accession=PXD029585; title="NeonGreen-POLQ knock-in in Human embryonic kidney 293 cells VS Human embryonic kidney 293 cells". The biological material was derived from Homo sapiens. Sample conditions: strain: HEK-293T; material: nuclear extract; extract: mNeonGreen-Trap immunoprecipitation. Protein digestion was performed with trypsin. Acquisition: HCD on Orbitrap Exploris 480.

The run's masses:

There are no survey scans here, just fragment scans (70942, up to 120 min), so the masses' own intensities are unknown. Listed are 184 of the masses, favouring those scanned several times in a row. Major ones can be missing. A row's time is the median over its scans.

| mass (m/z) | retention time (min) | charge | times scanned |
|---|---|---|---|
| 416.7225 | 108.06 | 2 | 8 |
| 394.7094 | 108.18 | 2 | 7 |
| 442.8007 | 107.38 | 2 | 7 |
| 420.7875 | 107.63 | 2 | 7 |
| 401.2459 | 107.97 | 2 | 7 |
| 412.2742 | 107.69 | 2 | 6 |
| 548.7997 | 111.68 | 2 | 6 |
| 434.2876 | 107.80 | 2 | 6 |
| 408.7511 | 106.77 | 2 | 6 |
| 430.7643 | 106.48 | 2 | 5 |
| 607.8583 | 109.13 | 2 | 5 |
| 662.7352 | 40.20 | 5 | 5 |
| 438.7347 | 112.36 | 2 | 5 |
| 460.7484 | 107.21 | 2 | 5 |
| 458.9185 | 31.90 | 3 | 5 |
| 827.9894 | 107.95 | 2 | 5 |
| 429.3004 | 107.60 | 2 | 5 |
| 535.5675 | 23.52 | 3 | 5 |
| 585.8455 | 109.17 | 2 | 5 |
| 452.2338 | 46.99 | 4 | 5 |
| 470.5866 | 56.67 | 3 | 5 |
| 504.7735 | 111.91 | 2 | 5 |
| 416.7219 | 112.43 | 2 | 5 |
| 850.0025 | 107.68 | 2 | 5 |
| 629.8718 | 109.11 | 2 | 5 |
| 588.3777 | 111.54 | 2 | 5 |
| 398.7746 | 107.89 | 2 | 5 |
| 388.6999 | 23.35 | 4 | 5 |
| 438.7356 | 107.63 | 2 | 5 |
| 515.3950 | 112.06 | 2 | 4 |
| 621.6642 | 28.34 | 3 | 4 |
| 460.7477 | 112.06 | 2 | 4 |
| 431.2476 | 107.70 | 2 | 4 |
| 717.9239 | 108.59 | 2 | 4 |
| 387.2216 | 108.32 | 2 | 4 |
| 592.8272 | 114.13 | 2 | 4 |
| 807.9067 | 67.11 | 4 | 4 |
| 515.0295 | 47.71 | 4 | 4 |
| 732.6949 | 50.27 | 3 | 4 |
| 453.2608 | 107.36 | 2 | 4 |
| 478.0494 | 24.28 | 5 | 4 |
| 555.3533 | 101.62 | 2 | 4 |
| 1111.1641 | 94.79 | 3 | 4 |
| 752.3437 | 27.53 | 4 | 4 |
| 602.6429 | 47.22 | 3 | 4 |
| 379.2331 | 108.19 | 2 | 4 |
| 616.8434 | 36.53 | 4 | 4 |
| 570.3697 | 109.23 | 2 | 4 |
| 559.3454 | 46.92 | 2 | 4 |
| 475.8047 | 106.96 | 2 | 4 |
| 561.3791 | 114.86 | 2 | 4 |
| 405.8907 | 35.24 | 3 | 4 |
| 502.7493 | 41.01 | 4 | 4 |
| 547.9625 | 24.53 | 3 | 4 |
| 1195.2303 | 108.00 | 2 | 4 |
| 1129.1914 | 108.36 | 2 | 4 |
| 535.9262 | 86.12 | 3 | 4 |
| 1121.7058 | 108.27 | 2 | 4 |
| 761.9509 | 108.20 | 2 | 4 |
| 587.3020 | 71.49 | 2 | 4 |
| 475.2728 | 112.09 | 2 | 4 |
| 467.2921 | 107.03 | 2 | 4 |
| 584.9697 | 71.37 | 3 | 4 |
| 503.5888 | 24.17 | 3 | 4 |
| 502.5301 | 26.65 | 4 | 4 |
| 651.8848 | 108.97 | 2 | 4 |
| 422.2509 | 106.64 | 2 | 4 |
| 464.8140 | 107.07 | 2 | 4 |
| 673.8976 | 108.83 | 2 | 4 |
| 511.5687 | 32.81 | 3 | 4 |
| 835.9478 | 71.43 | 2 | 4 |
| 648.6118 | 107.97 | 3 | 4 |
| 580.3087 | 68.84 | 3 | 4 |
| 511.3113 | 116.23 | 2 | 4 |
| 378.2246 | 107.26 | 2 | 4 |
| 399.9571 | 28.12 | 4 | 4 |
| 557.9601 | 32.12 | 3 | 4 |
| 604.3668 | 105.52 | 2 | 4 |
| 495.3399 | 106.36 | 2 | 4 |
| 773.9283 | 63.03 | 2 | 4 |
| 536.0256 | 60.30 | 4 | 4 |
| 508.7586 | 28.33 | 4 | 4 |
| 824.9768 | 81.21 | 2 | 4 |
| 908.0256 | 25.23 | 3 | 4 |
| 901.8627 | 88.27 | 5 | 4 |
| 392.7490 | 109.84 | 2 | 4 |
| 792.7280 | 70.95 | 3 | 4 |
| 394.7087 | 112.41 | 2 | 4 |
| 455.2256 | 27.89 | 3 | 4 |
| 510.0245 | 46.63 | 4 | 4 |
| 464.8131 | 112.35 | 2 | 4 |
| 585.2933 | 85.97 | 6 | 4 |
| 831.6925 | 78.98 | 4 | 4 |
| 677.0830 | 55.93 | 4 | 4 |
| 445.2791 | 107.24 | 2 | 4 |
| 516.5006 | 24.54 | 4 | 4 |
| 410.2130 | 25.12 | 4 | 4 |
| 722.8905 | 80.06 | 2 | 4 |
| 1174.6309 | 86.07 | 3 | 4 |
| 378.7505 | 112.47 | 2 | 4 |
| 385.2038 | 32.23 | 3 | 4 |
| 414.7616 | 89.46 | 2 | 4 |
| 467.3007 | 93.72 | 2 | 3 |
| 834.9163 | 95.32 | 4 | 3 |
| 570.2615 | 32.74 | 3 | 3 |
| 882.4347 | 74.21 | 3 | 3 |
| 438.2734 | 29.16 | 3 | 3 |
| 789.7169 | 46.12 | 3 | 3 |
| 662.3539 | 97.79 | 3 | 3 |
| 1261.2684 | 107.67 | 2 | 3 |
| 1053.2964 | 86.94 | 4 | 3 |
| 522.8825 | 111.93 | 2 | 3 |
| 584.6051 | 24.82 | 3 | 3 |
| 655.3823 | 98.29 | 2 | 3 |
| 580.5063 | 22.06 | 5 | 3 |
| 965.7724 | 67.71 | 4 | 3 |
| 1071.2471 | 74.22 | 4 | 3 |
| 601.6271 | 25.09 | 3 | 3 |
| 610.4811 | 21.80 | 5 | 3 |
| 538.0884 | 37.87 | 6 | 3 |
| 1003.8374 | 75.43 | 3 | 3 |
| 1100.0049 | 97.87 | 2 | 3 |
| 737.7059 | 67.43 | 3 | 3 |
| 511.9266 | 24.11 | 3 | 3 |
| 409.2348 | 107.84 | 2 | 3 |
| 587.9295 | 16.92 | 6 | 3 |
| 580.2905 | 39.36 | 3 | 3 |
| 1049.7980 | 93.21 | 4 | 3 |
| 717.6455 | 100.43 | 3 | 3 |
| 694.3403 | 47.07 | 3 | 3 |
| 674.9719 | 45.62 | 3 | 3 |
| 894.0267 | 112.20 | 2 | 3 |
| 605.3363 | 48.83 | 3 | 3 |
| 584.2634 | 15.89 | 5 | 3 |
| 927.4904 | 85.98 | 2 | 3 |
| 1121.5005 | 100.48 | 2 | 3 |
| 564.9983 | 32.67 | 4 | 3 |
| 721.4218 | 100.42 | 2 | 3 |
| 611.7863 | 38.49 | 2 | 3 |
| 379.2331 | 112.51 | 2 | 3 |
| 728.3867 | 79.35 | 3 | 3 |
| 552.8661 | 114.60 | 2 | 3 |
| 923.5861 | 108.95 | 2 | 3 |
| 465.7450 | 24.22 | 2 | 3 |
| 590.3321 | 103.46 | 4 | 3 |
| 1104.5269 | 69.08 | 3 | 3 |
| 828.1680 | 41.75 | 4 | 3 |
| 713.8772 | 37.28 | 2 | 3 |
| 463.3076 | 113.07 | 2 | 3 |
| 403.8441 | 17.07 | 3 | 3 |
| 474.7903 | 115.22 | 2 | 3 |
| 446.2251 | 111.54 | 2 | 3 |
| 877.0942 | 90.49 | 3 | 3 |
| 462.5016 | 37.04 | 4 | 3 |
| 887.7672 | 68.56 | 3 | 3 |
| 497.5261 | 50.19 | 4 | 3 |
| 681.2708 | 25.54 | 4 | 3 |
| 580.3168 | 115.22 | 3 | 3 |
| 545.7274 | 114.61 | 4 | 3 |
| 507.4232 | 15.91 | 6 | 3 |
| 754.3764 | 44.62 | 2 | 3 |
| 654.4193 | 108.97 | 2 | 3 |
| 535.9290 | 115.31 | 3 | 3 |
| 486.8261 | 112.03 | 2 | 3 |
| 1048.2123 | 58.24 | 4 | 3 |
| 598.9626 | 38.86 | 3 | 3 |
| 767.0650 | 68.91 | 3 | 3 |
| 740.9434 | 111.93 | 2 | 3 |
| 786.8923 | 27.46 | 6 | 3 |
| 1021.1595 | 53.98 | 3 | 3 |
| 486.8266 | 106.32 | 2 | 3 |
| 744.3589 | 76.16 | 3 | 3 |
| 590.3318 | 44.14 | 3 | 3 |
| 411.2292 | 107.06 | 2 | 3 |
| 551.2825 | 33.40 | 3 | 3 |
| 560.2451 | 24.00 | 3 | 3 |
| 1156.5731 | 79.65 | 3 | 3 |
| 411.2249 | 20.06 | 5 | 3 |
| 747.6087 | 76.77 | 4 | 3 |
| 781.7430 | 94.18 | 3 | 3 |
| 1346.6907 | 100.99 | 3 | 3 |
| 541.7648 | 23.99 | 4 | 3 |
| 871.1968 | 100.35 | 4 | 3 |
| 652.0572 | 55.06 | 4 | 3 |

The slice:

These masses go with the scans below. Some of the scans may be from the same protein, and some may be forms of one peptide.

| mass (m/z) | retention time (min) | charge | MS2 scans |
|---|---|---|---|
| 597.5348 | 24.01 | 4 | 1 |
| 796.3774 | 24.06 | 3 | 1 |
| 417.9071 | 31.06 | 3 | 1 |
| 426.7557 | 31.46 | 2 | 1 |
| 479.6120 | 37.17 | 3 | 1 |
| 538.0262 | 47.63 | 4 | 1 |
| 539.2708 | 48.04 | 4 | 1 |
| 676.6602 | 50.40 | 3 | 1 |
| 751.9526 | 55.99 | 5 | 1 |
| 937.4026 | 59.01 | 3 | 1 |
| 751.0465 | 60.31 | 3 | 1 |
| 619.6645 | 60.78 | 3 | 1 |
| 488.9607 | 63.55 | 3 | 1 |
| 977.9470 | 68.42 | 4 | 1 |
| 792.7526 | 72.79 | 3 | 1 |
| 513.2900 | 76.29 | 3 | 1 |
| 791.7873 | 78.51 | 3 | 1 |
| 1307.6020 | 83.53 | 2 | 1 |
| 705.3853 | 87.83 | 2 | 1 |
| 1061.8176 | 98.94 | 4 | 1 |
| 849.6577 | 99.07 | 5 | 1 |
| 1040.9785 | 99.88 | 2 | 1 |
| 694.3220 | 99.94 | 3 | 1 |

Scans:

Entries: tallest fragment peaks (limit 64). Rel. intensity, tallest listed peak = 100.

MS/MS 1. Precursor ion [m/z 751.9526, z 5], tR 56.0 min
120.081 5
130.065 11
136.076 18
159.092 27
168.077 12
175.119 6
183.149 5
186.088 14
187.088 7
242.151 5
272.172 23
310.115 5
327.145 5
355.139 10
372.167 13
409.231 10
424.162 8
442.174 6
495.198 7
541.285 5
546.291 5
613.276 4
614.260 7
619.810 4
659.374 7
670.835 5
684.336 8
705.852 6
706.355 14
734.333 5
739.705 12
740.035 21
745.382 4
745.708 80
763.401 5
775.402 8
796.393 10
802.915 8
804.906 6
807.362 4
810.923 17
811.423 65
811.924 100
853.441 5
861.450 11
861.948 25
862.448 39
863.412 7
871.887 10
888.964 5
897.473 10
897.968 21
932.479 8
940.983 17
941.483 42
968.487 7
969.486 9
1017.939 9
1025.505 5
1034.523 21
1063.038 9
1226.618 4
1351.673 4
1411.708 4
Marked peaks: 175.119 -> y1 +R, 619.810 -> y11^2+, 684.336 -> y12^2+ +E, 804.906 -> y14^2+ +QI, 861.450 -> y15^2+ +I, 242.151 -> b2 +LQ, 807.362 -> b16^2+, 871.887 -> b17^2+ +E, 1017.939 -> b19^2+ +YE, 796.393 -> y14-NH3^2+, 136.076 -> imm. Y
Leading candidate: LQEEGHSDRGSSGSVSEYEIQIEGDHEQGDLLVR
How sure: 0.60
Alternative assignments: none close
Protein: Zinc finger and BTB domain-containing protein 34 (ZBTB34, Q8NCN2), if the peptide is right

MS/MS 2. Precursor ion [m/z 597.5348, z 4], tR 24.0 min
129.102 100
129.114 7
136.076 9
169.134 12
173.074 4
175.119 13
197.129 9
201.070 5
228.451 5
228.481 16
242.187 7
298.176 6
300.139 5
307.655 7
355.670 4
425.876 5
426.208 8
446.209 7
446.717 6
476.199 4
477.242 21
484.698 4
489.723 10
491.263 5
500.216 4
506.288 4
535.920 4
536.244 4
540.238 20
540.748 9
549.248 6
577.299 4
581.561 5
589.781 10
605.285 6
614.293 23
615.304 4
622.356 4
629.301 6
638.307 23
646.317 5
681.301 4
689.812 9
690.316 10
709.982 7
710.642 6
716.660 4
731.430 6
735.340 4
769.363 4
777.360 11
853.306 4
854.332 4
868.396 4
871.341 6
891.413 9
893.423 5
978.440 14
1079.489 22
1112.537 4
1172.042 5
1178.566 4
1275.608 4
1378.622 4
Marked peaks: 175.119 -> y1 +R, 477.242 -> y4 +SSQ, 307.655 -> y5^2+ +H, 777.360 -> y6 +Y, 891.413 -> y7 +N, 446.209 -> y7^2+, 978.440 -> y8 +S, 489.723 -> y8^2+, 1079.489 -> y9 +T, 1178.566 -> y10 +V, 589.781 -> y10^2+, 1275.608 -> y11 +P, 638.307 -> y11^2+, 425.876 -> y11^3+, 1378.622 -> y12 +C, 689.812 -> y12^2+, 868.396 -> y16^2+, 242.187 -> b2 +LK, 605.285 -> b12^2+, 629.301 -> y11-H2O^2+, 681.301 -> y12-NH3^2+, 446.717 -> b9-H2O^2+, 169.134 -> PV-CO internal, 173.074 -> CP-CO internal, 197.129 -> PV internal, 201.070 -> CP internal, 298.176 -> PVT internal, 300.139 -> VCP internal, 129.114 -> imm. R, 136.076 -> imm. Y, 690.316 -> y12^2+ isotope
Leading candidate: LKESGHGNSVCPVTSNYHSSQR
How sure: 0.98
Alternative assignments: none close
Protein: Sentrin-specific protease 2 (SENP2, Q9HC62)

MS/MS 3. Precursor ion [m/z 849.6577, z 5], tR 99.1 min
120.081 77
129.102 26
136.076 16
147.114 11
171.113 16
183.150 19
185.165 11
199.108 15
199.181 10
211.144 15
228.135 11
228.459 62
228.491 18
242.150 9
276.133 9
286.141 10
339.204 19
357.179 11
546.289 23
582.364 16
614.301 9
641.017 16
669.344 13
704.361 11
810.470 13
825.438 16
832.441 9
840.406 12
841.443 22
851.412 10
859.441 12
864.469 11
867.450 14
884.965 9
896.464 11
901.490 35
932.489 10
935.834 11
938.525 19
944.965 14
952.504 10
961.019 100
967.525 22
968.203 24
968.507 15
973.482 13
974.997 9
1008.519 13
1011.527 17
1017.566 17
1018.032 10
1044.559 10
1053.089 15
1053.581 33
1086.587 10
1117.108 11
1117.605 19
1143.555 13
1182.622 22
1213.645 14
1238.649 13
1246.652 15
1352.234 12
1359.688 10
Marked peaks: 147.114 -> y1 +K, 546.289 -> y6, 704.361 -> y8 +SA, 961.019 -> y19^2+, 641.017 -> y19^3+, 1017.566 -> y20^2+ +I, 1053.089 -> y21^2+ +A, 1117.108 -> y22^2+ +Q, 1182.622 -> y23^2+ +M, 1246.652 -> y24^2+ +Q, 901.490 -> y26^3+ +PI, 967.525 -> y28^3+ +PT, 582.364 -> b5, 810.470 -> b7 +LD, 938.525 -> b9 +AG, 1213.645 -> b11 +FQ, 129.102 -> y1-H2O, 952.504 -> y19-NH3^2+, 1044.559 -> y21-NH3^2+, 864.469 -> b8-NH3, 199.181 -> a2, 171.113 -> PT-CO internal, 183.150 -> PI-CO internal, 199.108 -> PT internal, 211.144 -> PI internal, 228.135 -> NI internal, 242.150 -> LQ internal, 276.133 -> FQ internal, 339.204 -> PIQ internal, 357.179 -> LDAG internal, 669.344 -> PIQMQA internal, 120.081 -> imm. F, 1117.605 -> y22^2+ isotope
Leading candidate: LLQNILDAGFQMPTPIQMQAIPVMLHGRELLASAPTGSGK
How sure: 0.90
Alternative assignments: none close
Protein: Probable ATP-dependent RNA helicase DDX52 (DDX52, Q9Y2R4)

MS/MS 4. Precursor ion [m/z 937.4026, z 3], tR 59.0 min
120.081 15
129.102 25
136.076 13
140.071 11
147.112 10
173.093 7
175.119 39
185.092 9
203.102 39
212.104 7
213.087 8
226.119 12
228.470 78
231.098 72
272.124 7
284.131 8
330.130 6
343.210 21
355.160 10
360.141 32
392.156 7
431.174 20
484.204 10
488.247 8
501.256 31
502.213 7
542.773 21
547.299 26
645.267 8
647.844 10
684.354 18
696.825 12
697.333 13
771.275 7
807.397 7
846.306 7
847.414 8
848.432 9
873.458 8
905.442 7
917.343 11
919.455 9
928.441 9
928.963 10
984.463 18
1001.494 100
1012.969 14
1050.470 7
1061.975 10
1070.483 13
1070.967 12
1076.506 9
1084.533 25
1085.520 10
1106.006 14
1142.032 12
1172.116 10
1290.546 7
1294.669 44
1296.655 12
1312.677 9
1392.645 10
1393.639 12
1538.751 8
Marked peaks: 175.119 -> y1 +R, 343.210 -> y3 +PA, 547.299 -> y5 +GF, 684.354 -> y6 +H, 847.414 -> y7 +Y, 1001.494 -> y9 +PG, 501.256 -> y9^2+, 1392.645 -> y12 +PLT(ph), 696.825 -> y12^2+, 1061.975 -> y20^2+, 1290.546 -> y25^2+, 231.098 -> b2 +TE, 360.141 -> b3 +E, 431.174 -> b4 +A, 502.213 -> b5 +A, 984.463 -> y9-NH3, 1084.533 -> y10-H3PO4, 542.773 -> y10-H3PO4^2+, 1294.669 -> y12-H3PO4, 647.844 -> y12-H3PO4^2+, 1012.969 -> y20-H3PO4^2+, 1070.483 -> y21-H3PO4^2+, 1106.006 -> y22-H3PO4^2+, 213.087 -> b2-H2O, 484.204 -> b5-H2O, 203.102 -> a2, 272.124 -> EAA internal, 330.130 -> EEA internal, 392.156 -> PLT(ph) internal, 120.081 -> imm. F, 136.076 -> imm. Y, 1393.639 -> y12 isotope
Leading candidate: TEEAAADGGGGMQNEPLT(ph)PGYHGFPAR
How sure: 0.99
Alternative assignments: none close
Protein: Isoform 6 of RNA binding protein fox-1 homolog 2 (RBFOX2, O43251-6)

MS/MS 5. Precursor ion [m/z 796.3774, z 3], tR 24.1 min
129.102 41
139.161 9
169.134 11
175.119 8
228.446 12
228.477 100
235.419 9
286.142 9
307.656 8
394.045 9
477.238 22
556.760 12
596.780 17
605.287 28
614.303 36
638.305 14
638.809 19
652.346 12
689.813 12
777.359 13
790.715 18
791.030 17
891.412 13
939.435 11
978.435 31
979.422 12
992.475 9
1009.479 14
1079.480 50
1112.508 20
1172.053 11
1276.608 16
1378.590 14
The same neutral mass as scan 2, in a different charge state and at about the same time. The peaks in common include that scan's y4, y5^2+, y6, y7, y8, y9, y11^2+ and y12^2+.
Marked peaks: 175.119 -> y1 +R, 477.238 -> y4 +SSQ, 614.303 -> y5 +H, 307.656 -> y5^2+, 777.359 -> y6 +Y, 891.412 -> y7 +N, 978.435 -> y8 +S, 1079.480 -> y9 +T, 638.305 -> y11^2+ +PV, 1378.590 -> y12 +C, 689.813 -> y12^2+, 652.346 -> b6, 1112.508 -> b11, 556.760 -> b11^2+, 605.287 -> b12^2+ +P, 992.475 -> b10-NH3, 596.780 -> b12-NH3^2+, 790.715 -> precursor-NH3^3+, 638.809 -> y11^2+ isotope
Leading candidate: LKESGHGNSVCPVTSNYHSSQR
How sure: 0.95
Alternative assignments: none close
Protein: Sentrin-specific protease 2 (SENP2, Q9HC62)

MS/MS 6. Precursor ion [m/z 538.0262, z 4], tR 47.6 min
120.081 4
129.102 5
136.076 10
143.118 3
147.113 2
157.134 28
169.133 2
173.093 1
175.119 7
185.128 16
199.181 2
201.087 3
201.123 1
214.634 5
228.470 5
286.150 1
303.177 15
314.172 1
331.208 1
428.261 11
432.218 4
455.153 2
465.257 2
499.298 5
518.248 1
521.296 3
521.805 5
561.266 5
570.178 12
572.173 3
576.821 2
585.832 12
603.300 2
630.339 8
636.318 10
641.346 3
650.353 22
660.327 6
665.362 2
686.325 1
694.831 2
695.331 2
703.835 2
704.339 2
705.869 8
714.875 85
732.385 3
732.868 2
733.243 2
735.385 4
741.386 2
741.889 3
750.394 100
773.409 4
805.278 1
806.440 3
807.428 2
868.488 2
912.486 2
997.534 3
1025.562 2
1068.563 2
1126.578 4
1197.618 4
Marked peaks: 175.119 -> y1 +R, 331.208 -> y3 +VG, 428.261 -> y4 +P, 214.634 -> y4^2+, 499.298 -> y5 +A, 630.339 -> y6 +M, 173.093 -> b3^2+ +TDK, 518.248 -> b8^2+, 603.300 -> b10^2+ +LG, 660.327 -> b11^2+ +N, 703.835 -> b12^2+ +S, 694.831 -> b12-H2O^2+, 136.076 -> imm. Y, 695.331 -> b12-H2O^2+ isotope, 704.339 -> b12^2+ isotope
Leading candidate: TDKQRENYLGNSLMAPVGR
How sure: 0.90
Alternative assignments: none close
Protein: Multiple myeloma tumor-associated protein 2 (MMTAG2, Q9BU76)

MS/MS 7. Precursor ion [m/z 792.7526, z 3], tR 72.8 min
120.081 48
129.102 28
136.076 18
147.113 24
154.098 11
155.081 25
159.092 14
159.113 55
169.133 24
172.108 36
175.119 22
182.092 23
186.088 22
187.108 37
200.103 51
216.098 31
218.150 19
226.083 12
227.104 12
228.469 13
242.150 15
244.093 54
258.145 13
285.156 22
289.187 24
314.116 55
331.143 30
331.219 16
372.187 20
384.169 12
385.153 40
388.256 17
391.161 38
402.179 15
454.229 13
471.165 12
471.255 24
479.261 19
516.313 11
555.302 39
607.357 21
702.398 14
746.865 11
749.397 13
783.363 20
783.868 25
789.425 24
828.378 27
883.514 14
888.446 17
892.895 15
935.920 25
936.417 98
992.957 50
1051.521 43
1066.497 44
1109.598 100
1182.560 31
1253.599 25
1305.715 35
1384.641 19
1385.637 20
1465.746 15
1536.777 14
Marked peaks: 147.113 -> y1 +K, 479.261 -> y4 +GFQ, 607.357 -> y5 +K, 1109.598 -> y9, 555.302 -> y9^2+, 1305.715 -> y11 +PV, 1465.746 -> y13 +GC, 1536.777 -> y14 +A, 187.108 -> b2 +SV, 258.145 -> b3 +A, 372.187 -> b4 +N, 471.255 -> b5 +V, 129.102 -> y1-H2O, 888.446 -> y16-NH3^2+, 454.229 -> b5-NH3, 159.113 -> a2, 285.156 -> VAN internal, 120.081 -> imm. F, 136.076 -> imm. Y
Leading candidate: SVANVIQQAGCPVPEYIKGFQK
How sure: 0.99
Alternative assignments: none close
Protein: Probable ATP-dependent RNA helicase DDX52 (DDX52, Q9Y2R4)

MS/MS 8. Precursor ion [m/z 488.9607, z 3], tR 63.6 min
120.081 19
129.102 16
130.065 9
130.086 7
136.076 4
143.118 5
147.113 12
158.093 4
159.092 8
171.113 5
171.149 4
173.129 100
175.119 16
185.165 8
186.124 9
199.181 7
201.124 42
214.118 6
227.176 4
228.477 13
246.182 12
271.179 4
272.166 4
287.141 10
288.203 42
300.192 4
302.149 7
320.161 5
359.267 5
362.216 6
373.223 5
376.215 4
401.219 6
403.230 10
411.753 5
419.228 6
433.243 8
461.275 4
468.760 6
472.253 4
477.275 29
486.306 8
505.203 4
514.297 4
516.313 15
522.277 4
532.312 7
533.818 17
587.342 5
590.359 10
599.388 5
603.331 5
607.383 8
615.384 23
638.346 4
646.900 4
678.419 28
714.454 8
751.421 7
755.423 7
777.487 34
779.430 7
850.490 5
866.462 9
Marked peaks: 175.119 -> y1 +R, 288.203 -> y2 +L, 403.230 -> y3 +D, 516.313 -> y4 +I, 615.384 -> y5 +V, 714.454 -> y6 +V, 638.346 -> b5, 751.421 -> b6 +L, 376.215 -> b6^2+, 850.490 -> b7 +V, 158.093 -> y1-NH3, 271.179 -> y2-NH3, 159.092 -> imm. W
Leading candidate: KVHWSLVVIDLR
How sure: 0.99
Alternative assignments: none close
Protein: Sentrin-specific protease 2 (SENP2, Q9HC62)
Another precursor seems to contribute: SLVATFIVK/2 at m/z 489.30, with 147.113 -> y1, 201.124 -> b2, 246.182 -> y2, 300.192 -> b3, 359.267 -> y3, 607.383 -> y5, 678.419 -> y6, 777.487 -> y7

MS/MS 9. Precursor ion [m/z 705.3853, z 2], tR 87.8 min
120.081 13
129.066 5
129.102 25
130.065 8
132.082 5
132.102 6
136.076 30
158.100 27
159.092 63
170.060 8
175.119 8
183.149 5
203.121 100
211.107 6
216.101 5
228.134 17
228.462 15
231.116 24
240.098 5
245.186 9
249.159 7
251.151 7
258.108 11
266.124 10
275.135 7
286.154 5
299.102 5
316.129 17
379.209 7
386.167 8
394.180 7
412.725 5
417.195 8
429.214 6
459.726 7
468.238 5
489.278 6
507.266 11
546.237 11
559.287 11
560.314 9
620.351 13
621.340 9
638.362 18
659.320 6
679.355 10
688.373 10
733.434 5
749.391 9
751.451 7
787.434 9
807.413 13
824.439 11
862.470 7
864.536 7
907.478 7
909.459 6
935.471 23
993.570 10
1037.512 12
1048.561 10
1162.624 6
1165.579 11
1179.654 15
Marked peaks: 132.102 -> y1 +L, 245.186 -> y2 +L, 638.362 -> y5 +HQQ, 751.451 -> y6 +L, 864.536 -> y7 +I, 993.570 -> y8 +E, 1179.654 -> y9 +W, 231.116 -> b2 +MV, 417.195 -> b3 +W, 546.237 -> b4 +E, 659.320 -> b5 +I, 909.459 -> b7 +LH, 1037.512 -> b8 +Q, 1165.579 -> b9 +Q, 621.340 -> y5-NH3, 1162.624 -> y9-NH3, 203.121 -> a2, 251.151 -> LH internal, 266.124 -> HQ internal, 286.154 -> VW internal, 316.129 -> WE internal, 379.209 -> LHQ internal, 394.180 -> HQQ internal, 429.214 -> WEI internal, 507.266 -> LHQQ internal, 159.092 -> imm. W
Leading candidate: MVWEILHQQLL
How sure: 0.99
Alternative assignments: none close
Protein: Sentrin-specific protease 2 (SENP2, Q9HC62)

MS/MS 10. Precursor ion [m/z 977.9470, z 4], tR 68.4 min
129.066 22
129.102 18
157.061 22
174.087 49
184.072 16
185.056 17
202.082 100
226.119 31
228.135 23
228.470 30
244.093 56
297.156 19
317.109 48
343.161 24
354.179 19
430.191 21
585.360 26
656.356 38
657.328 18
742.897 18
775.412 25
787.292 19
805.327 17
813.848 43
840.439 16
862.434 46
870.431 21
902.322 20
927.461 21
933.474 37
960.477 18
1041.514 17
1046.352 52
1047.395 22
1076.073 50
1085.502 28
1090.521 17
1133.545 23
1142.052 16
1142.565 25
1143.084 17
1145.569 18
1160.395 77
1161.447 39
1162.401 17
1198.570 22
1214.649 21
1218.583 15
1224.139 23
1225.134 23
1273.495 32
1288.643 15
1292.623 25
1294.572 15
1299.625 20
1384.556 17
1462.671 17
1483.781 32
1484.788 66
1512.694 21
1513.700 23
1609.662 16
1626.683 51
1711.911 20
Marked peaks: 787.292 -> y7, 902.322 -> y8 +D, 1160.395 -> y11 +NGS, 1273.495 -> y12 +L, 1626.683 -> y15 +PQQ, 813.848 -> y15^2+, 202.082 -> b2 +NS, 317.109 -> b3 +D, 430.191 -> b4 +L, 657.328 -> b6 +NL, 1085.502 -> b18^2+, 1142.052 -> b19^2+ +I, 1041.514 -> b27^3+, 129.102 -> y1-H2O, 1384.556 -> y13-NH3, 1609.662 -> y15-NH3, 805.327 -> y15-NH3^2+, 184.072 -> b2-H2O, 185.056 -> b2-NH3, 1133.545 -> b19-NH3^2+, 174.087 -> a2, 343.161 -> DLN internal, 354.179 -> PQQ internal
Leading candidate: NSDLNLLEWTHHSMKPHEIPQQLNGSDCGM(ox)FT(-h2o)CK
How sure: 0.35
Alternative assignments: none close
Protein: Sentrin-specific protease 2 (SENP2, Q9HC62), if the peptide is right

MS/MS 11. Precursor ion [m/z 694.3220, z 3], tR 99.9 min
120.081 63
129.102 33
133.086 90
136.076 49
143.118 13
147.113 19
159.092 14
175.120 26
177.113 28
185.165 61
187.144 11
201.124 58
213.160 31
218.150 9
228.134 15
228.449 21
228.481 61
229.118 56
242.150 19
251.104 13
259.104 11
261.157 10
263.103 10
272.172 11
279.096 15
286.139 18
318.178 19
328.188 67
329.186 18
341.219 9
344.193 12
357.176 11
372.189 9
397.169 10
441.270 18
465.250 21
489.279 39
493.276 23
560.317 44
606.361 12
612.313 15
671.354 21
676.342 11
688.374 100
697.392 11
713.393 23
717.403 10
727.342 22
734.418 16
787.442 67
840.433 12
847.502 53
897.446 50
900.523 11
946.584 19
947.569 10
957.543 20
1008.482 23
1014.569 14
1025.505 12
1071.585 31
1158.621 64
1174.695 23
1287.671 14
Marked peaks: 147.113 -> y1 +K, 261.157 -> y2 +N, 318.178 -> y3 +G, 465.250 -> y4 +F, 612.313 -> y5 +F, 727.342 -> y6 +D, 840.433 -> y7 +L, 897.446 -> y8 +G, 1025.505 -> y9 +Q, 279.096 -> b2 +YD, 129.102 -> y1-H2O, 1008.482 -> y9-NH3, 251.104 -> a2, 120.081 -> imm. F, 136.076 -> imm. Y
Leading candidate: YDFDSSEVLQGLDFFGNK
How sure: 0.99
Alternative assignments: none close
Protein: Probable ATP-dependent RNA helicase DDX52 (DDX52, Q9Y2R4)
Another precursor seems to contribute: VLDLVLQLFQAK/2 at m/z 693.92, with 213.160 -> b2, 218.150 -> y2, 328.188 -> b3, 441.270 -> b4, 493.276 -> y4, 606.361 -> y5, 734.418 -> y6, 847.502 -> y7

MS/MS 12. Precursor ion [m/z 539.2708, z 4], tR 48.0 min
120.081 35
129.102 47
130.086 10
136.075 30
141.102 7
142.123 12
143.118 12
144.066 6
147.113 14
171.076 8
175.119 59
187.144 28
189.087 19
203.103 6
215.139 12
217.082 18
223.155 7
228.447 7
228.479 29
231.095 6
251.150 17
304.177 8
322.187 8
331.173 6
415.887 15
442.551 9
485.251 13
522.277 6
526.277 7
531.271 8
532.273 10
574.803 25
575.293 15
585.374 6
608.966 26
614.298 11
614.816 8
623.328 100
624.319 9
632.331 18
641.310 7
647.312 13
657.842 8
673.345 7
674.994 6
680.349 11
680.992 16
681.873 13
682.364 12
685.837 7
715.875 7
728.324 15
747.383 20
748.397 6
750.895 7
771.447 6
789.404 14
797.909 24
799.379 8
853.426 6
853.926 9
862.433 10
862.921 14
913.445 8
Marked peaks: 175.119 -> y1 +R, 331.173 -> y5^2+, 632.331 -> y10^2+, 681.873 -> y11^2+ +V, 797.909 -> y13^2+ +TM, 532.273 -> y13^3+, 862.433 -> y14^2+ +E, 575.293 -> y14^3+, 608.966 -> y15^3+ +T, 647.312 -> y16^3+ +D, 680.992 -> y17^3+ +T, 215.139 -> b2 +IT, 747.383 -> b13^2+, 623.328 -> y10-H2O^2+, 673.345 -> y11-NH3^2+, 789.404 -> y13-NH3^2+, 853.426 -> y14-H2O^2+, 853.926 -> y14-NH3^2+, 187.144 -> a2, 189.087 -> TD-CO internal, 203.103 -> TE-CO internal, 217.082 -> TD internal, 231.095 -> TE internal, 304.177 -> RF internal, 120.081 -> imm. F
Leading candidate: ITDTETMVGIRFENESRR
How sure: 0.99
Alternative assignments: none close
Protein: Sentrin-specific protease 2 (SENP2, Q9HC62)

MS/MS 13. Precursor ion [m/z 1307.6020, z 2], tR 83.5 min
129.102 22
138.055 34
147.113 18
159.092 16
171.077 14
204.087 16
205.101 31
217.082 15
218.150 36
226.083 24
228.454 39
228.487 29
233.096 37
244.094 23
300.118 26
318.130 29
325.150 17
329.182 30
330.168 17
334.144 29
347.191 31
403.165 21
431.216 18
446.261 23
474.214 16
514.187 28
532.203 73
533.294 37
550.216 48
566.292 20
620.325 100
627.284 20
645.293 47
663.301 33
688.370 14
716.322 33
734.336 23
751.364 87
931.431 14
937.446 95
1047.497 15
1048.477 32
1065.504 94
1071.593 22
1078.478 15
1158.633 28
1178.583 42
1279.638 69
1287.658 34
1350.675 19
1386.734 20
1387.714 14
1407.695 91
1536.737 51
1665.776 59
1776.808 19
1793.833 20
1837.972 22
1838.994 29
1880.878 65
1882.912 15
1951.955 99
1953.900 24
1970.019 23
Marked peaks: 147.113 -> y1 +K, 218.150 -> y2 +A, 347.191 -> y3 +E, 446.261 -> y4 +V, 533.294 -> y5 +S, 620.325 -> y6 +S, 751.364 -> y7 +M, 937.446 -> y8 +W, 1065.504 -> y9 +Q, 1178.583 -> y10 +I, 1279.638 -> y11 +T, 1350.675 -> y12 +A, 1407.695 -> y13 +G, 1536.737 -> y14 +E, 1665.776 -> y15 +E, 1793.833 -> y16 +Q, 1880.878 -> y17 +S, 233.096 -> b2 +TM, 334.144 -> b3 +T, 550.216 -> b5 +SE, 663.301 -> b6 +I, 734.336 -> b7 +A, 1078.478 -> b10 +SQE, 129.102 -> y1-H2O, 329.182 -> y3-H2O, 330.168 -> y3-NH3, 1047.497 -> y9-H2O, 1048.477 -> y9-NH3, 1776.808 -> y16-NH3, 403.165 -> b4-H2O, 532.203 -> b5-H2O, 645.293 -> b6-H2O, 716.322 -> b7-H2O, 205.101 -> a2, 217.082 -> SE internal, 318.130 -> WM internal, 431.216 -> TSEI internal, 159.092 -> imm. W
Leading candidate: TMTSEIASQEEGATIQWMSSVEAK
How sure: 0.99
Alternative assignments: none close
Protein: Probable ATP-dependent RNA helicase DDX52 (DDX52, Q9Y2R4)

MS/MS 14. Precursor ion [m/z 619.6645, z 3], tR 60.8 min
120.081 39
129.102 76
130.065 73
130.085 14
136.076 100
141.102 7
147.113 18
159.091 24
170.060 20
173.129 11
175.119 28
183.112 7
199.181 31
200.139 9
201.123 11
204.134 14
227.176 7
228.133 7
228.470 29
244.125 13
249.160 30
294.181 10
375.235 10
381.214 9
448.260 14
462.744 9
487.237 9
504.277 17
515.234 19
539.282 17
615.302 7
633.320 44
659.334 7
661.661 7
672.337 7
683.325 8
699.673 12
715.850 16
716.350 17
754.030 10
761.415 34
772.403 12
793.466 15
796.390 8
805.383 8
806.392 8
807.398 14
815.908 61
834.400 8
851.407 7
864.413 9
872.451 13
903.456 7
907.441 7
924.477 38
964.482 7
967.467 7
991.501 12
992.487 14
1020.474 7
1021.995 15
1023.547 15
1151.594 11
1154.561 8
Marked peaks: 175.119 -> y1 +R, 964.482 -> y7, 672.337 -> y10^2+ +HLE, 715.850 -> y11^2+ +S, 772.403 -> y12^2+ +L, 815.908 -> y13^2+ +S, 872.451 -> y14^2+ +I, 227.176 -> b2 +II, 807.398 -> y13-NH3^2+, 199.181 -> a2, 159.091 -> imm. W, 716.350 -> y11^2+ isotope
Leading candidate: IISLSHLEMTWTNRR
How sure: 0.99
Alternative assignments: none close
Protein: RPA-related protein RADX (RADX, Q6NSI4)

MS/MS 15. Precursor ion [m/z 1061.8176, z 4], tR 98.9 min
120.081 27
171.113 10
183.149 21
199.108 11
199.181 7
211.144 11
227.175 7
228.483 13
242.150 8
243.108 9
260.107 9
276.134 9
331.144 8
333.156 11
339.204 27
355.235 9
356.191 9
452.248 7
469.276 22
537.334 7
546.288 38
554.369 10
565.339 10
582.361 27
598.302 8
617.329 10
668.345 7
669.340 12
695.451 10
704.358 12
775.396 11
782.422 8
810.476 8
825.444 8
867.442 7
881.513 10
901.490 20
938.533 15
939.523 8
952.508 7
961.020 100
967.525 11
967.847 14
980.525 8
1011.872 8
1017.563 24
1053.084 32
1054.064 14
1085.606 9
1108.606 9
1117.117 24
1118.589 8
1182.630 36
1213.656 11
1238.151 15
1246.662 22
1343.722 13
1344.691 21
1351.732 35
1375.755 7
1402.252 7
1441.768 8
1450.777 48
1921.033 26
The same neutral mass as scan 3, in a different charge state and at about the same time. Shared peaks include that scan's y19^2+, y20^2+, y21^2+, y22^2+, y23^2+, y24^2+, y26^3+ and y28^3+.
Marked peaks: 546.288 -> y6, 617.329 -> y7 +A, 704.358 -> y8 +S, 775.396 -> y9 +A, 1343.722 -> y14, 1921.033 -> y19, 961.020 -> y19^2+, 1017.563 -> y20^2+ +I, 1053.084 -> y21^2+ +A, 1117.117 -> y22^2+ +Q, 1182.630 -> y23^2+ +M, 1246.662 -> y24^2+ +Q, 1351.732 -> y26^2+ +PI, 901.490 -> y26^3+, 1402.252 -> y27^2+ +T, 1450.777 -> y28^2+ +P, 967.525 -> y28^3+, 227.175 -> b2 +LL, 355.235 -> b3 +Q, 469.276 -> b4 +N, 582.361 -> b5 +I, 695.451 -> b6 +L, 810.476 -> b7 +D, 881.513 -> b8 +A, 938.533 -> b9 +G, 1085.606 -> b10 +F, 1213.656 -> b11 +Q, 1344.691 -> b12 +M, 1441.768 -> b13 +P, 952.508 -> y19-NH3^2+, 1108.606 -> y22-NH3^2+, 1238.151 -> y24-NH3^2+, 452.248 -> b4-NH3, 565.339 -> b5-NH3, 199.181 -> a2, 554.369 -> a5, 171.113 -> PT-CO internal, 183.149 -> PI-CO internal, 199.108 -> PT internal, 211.144 -> PI internal, 242.150 -> LQ internal, 243.108 -> QN internal, 260.107 -> QM internal, 276.134 -> FQ internal, 331.144 -> MQA internal, 333.156 -> GFQ internal, 339.204 -> PIQ internal, 356.191 -> LQN internal, 598.302 -> PIQMQ internal, 668.345 -> PTPIQM internal, 669.340 -> PIQMQA internal, 120.081 -> imm. F
Leading candidate: LLQNILDAGFQMPTPIQMQAIPVMLHGRELLASAPTGSGK
How sure: 0.99
Alternative assignments: none close
Protein: Probable ATP-dependent RNA helicase DDX52 (DDX52, Q9Y2R4)

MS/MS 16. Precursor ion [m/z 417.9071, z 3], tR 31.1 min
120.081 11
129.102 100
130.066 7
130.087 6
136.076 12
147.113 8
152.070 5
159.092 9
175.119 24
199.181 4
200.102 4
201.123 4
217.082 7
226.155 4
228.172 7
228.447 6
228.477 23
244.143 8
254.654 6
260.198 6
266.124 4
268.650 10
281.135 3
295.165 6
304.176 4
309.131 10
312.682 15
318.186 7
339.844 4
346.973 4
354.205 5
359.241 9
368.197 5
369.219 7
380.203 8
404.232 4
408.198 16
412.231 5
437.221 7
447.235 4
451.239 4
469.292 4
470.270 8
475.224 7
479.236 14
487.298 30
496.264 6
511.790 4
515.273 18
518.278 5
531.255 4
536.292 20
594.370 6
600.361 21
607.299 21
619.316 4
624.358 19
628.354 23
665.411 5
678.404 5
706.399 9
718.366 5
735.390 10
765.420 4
Marked peaks: 175.119 -> y1 +R, 359.241 -> y3 +AL, 487.298 -> y4 +Q, 624.358 -> y5 +H, 312.682 -> y5^2+, 369.219 -> y6^2+ +L, 515.273 -> b4, 628.354 -> b5 +L, 765.420 -> b6 +H, 447.235 -> b7^2+ +Q, 469.292 -> y4-H2O, 470.270 -> y4-NH3, 600.361 -> a5, 412.231 -> precursor-NH3^3+, 159.092 -> imm. W
Leading candidate: RATWLHQALR
How sure: 0.99
Alternative assignments: none close
Protein: C-terminal-binding protein 1 (CTBP1, Q13363)

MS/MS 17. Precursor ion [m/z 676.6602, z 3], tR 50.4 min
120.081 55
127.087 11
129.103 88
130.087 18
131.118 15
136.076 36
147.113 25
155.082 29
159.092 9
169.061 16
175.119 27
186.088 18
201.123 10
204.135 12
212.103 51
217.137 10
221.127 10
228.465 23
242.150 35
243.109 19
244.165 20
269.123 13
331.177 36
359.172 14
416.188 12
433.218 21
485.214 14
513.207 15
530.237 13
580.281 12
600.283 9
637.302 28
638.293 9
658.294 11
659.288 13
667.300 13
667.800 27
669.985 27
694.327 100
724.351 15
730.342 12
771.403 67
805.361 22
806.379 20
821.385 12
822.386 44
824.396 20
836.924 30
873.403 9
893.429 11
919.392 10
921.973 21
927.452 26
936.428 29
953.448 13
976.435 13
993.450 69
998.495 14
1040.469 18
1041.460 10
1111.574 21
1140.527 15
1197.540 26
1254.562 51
Marked peaks: 147.113 -> y1 +K, 244.165 -> y2 +P, 824.396 -> y7, 953.448 -> y8 +E, 1040.469 -> y9 +S, 638.293 -> y16^3+, 242.150 -> b2 +LQ, 873.403 -> b7, 129.103 -> y1-H2O, 130.087 -> y1-NH3, 806.379 -> y7-H2O, 669.985 -> precursor-H2O^3+, 120.081 -> imm. F
Leading candidate: LQKEMQDLSEFCSDKPK with an M+2 precursor
How sure: 0.90
Alternative assignments: none close
Protein: PAT complex subunit CCDC47 (CCDC47, Q96A33)

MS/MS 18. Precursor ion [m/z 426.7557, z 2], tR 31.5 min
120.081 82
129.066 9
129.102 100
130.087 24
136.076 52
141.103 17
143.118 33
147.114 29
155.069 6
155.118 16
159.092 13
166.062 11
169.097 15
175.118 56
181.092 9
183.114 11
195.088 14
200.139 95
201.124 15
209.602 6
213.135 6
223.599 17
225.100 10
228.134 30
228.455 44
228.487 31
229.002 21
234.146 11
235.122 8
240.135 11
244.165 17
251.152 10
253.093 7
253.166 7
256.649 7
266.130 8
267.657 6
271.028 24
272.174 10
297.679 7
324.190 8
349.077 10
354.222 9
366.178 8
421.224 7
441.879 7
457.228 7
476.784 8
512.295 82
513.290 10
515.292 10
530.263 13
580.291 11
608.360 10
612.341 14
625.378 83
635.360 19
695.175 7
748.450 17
Marked peaks: no ion series assigned
Leading candidate: not identified

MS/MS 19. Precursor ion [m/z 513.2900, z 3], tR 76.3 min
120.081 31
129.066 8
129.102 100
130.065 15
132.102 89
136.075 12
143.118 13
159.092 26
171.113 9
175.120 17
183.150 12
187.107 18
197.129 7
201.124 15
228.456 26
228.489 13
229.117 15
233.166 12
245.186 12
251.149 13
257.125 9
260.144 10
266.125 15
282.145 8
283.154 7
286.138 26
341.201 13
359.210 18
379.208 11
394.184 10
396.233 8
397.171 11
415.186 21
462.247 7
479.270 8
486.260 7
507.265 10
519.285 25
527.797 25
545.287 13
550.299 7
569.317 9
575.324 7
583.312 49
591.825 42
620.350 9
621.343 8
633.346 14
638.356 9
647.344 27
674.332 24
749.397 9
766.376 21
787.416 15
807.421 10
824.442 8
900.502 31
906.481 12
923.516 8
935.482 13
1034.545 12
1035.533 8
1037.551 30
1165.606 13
Compared with scan 9, this peptide measures about 128.09 Da heavier. Recurring here: scan 9's y1, y2 and y5. Moved by the same mass: that scan's b2 to 359.210 (b3 here), b3 to 545.287 (b4 here), b4 to 674.332 (b5 here), b5 to 787.416 (b6 here), b7 to 1037.551 (b8 here).
Marked peaks: 132.102 -> y1 +L, 245.186 -> y2 +L, 638.356 -> y5 +HQQ, 260.144 -> b2 +KM, 359.210 -> b3 +V, 545.287 -> b4 +W, 674.332 -> b5 +E, 787.416 -> b6 +I, 900.502 -> b7 +L, 1037.551 -> b8 +H, 519.285 -> b8^2+, 1165.606 -> b9 +Q, 583.312 -> b9^2+, 647.344 -> b10^2+ +Q, 621.343 -> y5-NH3, 341.201 -> b3-H2O, 379.208 -> LHQ internal, 394.184 -> HQQ internal, 507.265 -> LHQQ internal, 159.092 -> imm. W
Leading candidate: KMVWEILHQQLL
How sure: 0.99
Alternative assignments: none close
Protein: Sentrin-specific protease 2 (SENP2, Q9HC62)

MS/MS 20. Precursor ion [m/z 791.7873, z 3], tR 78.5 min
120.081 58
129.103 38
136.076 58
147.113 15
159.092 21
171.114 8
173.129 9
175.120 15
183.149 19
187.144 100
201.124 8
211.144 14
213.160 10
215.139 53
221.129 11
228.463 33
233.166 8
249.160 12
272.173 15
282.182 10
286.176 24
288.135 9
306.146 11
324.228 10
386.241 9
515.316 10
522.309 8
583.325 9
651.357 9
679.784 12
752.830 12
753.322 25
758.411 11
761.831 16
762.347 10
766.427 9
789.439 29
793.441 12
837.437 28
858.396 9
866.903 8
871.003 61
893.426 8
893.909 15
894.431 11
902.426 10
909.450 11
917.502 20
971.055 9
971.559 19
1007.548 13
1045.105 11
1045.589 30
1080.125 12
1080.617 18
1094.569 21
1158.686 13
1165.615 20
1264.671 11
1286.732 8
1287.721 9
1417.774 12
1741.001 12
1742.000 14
Marked peaks: 175.120 -> y1 +R, 789.439 -> y7, 917.502 -> y8 +Q, 1045.589 -> y9 +K, 1158.686 -> y10 +L, 1286.732 -> y11 +Q, 1417.774 -> y12 +M, 1741.001 -> y15 +PIL, 871.003 -> y15^2+, 971.055 -> y17^2+ +SI, 1080.125 -> y19^2+ +AF, 215.139 -> b2 +TL, 286.176 -> b3 +A, 187.144 -> a2, 288.135 -> AFS-H2O internal, 306.146 -> AFS internal, 324.228 -> IPI internal, 583.325 -> PILMQ internal, 120.081 -> imm. F, 971.559 -> y17^2+ isotope, 1742.000 -> y15 isotope
Leading candidate: TLAFSIPILMQLKQPANKGFR
How sure: 0.99
Alternative assignments: none close
Protein: Probable ATP-dependent RNA helicase DDX52 (DDX52, Q9Y2R4)

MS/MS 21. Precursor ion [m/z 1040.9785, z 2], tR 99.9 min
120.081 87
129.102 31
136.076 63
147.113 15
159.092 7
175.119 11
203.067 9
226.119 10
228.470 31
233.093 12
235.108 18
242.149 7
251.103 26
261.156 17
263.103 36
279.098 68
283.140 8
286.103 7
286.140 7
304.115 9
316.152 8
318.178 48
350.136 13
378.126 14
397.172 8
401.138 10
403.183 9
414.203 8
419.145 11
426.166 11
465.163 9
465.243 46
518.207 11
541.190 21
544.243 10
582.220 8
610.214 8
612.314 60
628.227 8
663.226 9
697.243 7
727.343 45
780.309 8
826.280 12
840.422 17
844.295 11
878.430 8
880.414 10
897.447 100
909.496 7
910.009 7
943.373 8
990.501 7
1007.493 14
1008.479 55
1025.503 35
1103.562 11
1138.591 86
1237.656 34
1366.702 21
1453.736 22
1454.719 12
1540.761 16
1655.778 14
Same neutral mass as scan 11, at another charge and at about the same time. Shared peaks include that scan's y2, y3, y4, y5, y6, y7, y8 and y9.
Marked peaks: 147.113 -> y1 +K, 261.156 -> y2 +N, 318.178 -> y3 +G, 465.243 -> y4 +F, 612.314 -> y5 +F, 727.343 -> y6 +D, 840.422 -> y7 +L, 897.447 -> y8 +G, 1025.503 -> y9 +Q, 1138.591 -> y10 +L, 1237.656 -> y11 +V, 1366.702 -> y12 +E, 1453.736 -> y13 +S, 1540.761 -> y14 +S, 1655.778 -> y15 +D, 279.098 -> b2 +YD, 426.166 -> b3 +F, 541.190 -> b4 +D, 628.227 -> b5 +S, 844.295 -> b7 +SE, 943.373 -> b8 +V, 129.102 -> y1-H2O, 880.414 -> y8-NH3, 1007.493 -> y9-H2O, 1008.479 -> y9-NH3, 610.214 -> b5-H2O, 697.243 -> b6-H2O, 826.280 -> b7-H2O, 251.103 -> a2, 203.067 -> DS internal, 235.108 -> DF-CO internal, 242.149 -> LQ internal, 263.103 -> DF internal, 286.103 -> SSE-H2O internal, 286.140 -> GLD internal, 304.115 -> SSE internal, 316.152 -> SEV internal, 350.136 -> FDS internal, 403.183 -> SSEV internal, 465.163 -> DFDS internal, 120.081 -> imm. F, 136.076 -> imm. Y
Leading candidate: YDFDSSEVLQGLDFFGNK
How sure: 0.99
Alternative assignments: none close
Protein: Probable ATP-dependent RNA helicase DDX52 (DDX52, Q9Y2R4)

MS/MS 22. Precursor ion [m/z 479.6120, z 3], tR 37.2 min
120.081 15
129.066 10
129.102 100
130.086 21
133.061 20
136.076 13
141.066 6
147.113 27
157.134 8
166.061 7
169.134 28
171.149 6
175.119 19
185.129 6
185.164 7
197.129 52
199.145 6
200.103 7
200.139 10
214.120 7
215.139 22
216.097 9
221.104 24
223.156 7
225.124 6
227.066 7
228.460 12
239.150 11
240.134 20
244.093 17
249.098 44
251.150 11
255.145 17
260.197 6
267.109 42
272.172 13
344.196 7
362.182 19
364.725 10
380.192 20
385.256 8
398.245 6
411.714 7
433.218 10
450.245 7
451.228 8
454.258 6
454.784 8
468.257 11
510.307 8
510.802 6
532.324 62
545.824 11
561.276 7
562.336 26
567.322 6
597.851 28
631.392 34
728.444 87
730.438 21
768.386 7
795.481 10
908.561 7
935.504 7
Marked peaks: 147.113 -> y1 +K, 260.197 -> y2 +I, 795.481 -> y6, 398.245 -> y6^2+, 908.561 -> y7 +I, 454.784 -> y7^2+, 562.336 -> y9^2+ +SQ, 597.851 -> y10^2+ +A, 935.504 -> b8, 468.257 -> b8^2+, 129.102 -> y1-H2O, 130.086 -> y1-NH3, 510.307 -> y8-NH3^2+, 225.124 -> b2-H2O, 215.139 -> a2
Leading candidate: ELASQIHRELIK
How sure: 0.99
Alternative assignments: none close
Protein: Probable ATP-dependent RNA helicase DDX52 (DDX52, Q9Y2R4)
Another precursor seems to contribute: EHLAQKPVFLPR/3 at m/z 478.95, with 175.119 -> y1, 267.109 -> b2, 272.172 -> y2, 380.192 -> b3, 385.256 -> y3, 451.228 -> b4, 532.324 -> y4, 631.392 -> y5, 728.444 -> y6

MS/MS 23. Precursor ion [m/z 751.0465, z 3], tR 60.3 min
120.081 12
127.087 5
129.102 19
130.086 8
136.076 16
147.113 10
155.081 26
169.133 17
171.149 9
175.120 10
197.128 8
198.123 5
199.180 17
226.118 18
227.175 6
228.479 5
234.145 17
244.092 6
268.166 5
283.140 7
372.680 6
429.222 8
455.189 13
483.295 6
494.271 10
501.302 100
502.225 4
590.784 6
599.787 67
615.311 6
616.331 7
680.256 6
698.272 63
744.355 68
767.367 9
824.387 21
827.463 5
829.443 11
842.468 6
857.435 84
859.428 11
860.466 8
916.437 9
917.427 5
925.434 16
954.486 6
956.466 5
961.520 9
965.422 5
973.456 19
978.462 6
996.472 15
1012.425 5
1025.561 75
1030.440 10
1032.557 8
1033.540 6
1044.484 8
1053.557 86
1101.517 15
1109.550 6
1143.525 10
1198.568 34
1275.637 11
Marked peaks: 147.113 -> y1 +K, 234.145 -> y2 +S, 501.302 -> y5 +PGL, 616.331 -> y6 +D, 916.437 -> y10, 973.456 -> y11 +G, 1101.517 -> y13 +GA, 1198.568 -> y14 +P, 599.787 -> y14^2+, 502.225 -> b4, 615.311 -> b5 +L, 744.355 -> b6 +E, 372.680 -> b6^2+, 857.435 -> b7 +L, 429.222 -> b7^2+, 954.486 -> b8 +P, 1053.557 -> b9 +V, 129.102 -> y1-H2O, 130.086 -> y1-NH3, 483.295 -> y5-H2O, 590.784 -> y14-H2O^2+, 829.443 -> a7, 1025.561 -> a9, 127.087 -> PG-CO internal, 155.081 -> PG internal, 169.133 -> PV-CO internal, 197.128 -> PV internal, 226.118 -> PGA internal, 244.092 -> DGA internal, 268.166 -> PGL internal, 283.140 -> PGAG internal, 455.189 -> PGAGGD internal
Leading candidate: RESELELPVPGAGGDGADPGLSK
How sure: 0.99
Alternative assignments: none close
Protein: Isoform 6 of RNA binding protein fox-1 homolog 2 (RBFOX2, O43251-6)

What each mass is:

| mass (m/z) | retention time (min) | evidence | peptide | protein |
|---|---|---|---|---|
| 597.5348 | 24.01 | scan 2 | LKESGHGNSVCPVTSNYHSSQR | SENP2 |
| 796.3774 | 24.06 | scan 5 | LKESGHGNSVCPVTSNYHSSQR | SENP2 |
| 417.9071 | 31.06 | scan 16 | RATWLHQALR | CTBP1 |
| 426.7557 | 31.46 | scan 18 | not assigned | - |
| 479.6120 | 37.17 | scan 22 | ELASQIHRELIK | DDX52 |
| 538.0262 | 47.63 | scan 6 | TDKQRENYLGNSLMAPVGR | MMTAG2 |
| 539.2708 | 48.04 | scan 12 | ITDTETMVGIRFENESRR | SENP2 |
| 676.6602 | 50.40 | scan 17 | LQKEMQDLSEFCSDKPK with an M+2 precursor | CCDC47 |
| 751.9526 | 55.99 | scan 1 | LQEEGHSDRGSSGSVSEYEIQIEGDHEQGDLLVR (uncertain) | ZBTB34, if the peptide is right |
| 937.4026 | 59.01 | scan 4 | TEEAAADGGGGMQNEPLT(ph)PGYHGFPAR | RBFOX2 |
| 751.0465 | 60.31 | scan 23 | RESELELPVPGAGGDGADPGLSK | RBFOX2 |
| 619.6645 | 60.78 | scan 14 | IISLSHLEMTWTNRR | RADX |
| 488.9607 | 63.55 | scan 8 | KVHWSLVVIDLR | SENP2 |
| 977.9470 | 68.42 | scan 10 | NSDLNLLEWTHHSMKPHEIPQQLNGSDCGM(ox)FT(-h2o)CK (only a guess) | SENP2, if the peptide is right |
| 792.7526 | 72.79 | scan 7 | SVANVIQQAGCPVPEYIKGFQK | DDX52 |
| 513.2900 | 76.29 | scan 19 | KMVWEILHQQLL | SENP2 |
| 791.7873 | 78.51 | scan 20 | TLAFSIPILMQLKQPANKGFR | DDX52 |
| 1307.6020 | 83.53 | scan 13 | TMTSEIASQEEGATIQWMSSVEAK | DDX52 |
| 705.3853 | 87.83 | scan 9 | MVWEILHQQLL | SENP2 |
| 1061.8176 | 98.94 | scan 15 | LLQNILDAGFQMPTPIQMQAIPVMLHGRELLASAPTGSGK | DDX52 |
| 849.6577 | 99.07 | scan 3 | LLQNILDAGFQMPTPIQMQAIPVMLHGRELLASAPTGSGK | DDX52 |
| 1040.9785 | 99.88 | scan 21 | YDFDSSEVLQGLDFFGNK | DDX52 |
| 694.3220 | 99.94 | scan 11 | YDFDSSEVLQGLDFFGNK | DDX52 |

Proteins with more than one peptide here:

- Scans 2, 5, 8, 9, 12 and 19: 5 peptides of Sentrin-specific protease 2 (SENP2, Q9HC62). These scans cover residues 223-244, 296-313, 476-487 and 578-589 of its 589 residues. Scan 10 may belong here too.
- Scans 3, 7, 11, 13, 15, 20, 21 and 22: 6 peptides of Probable ATP-dependent RNA helicase DDX52 (DDX52, Q9Y2R4). These scans cover residues 35-52, 92-115, 176-236, 245-256 and 526-547 of its 599 residues.
- Scans 4 and 23: 2 peptides of Isoform 6 of RNA binding protein fox-1 homolog 2 (RBFOX2, O43251-6). These scans cover residues 24-46 and 50-76 of its 450 residues.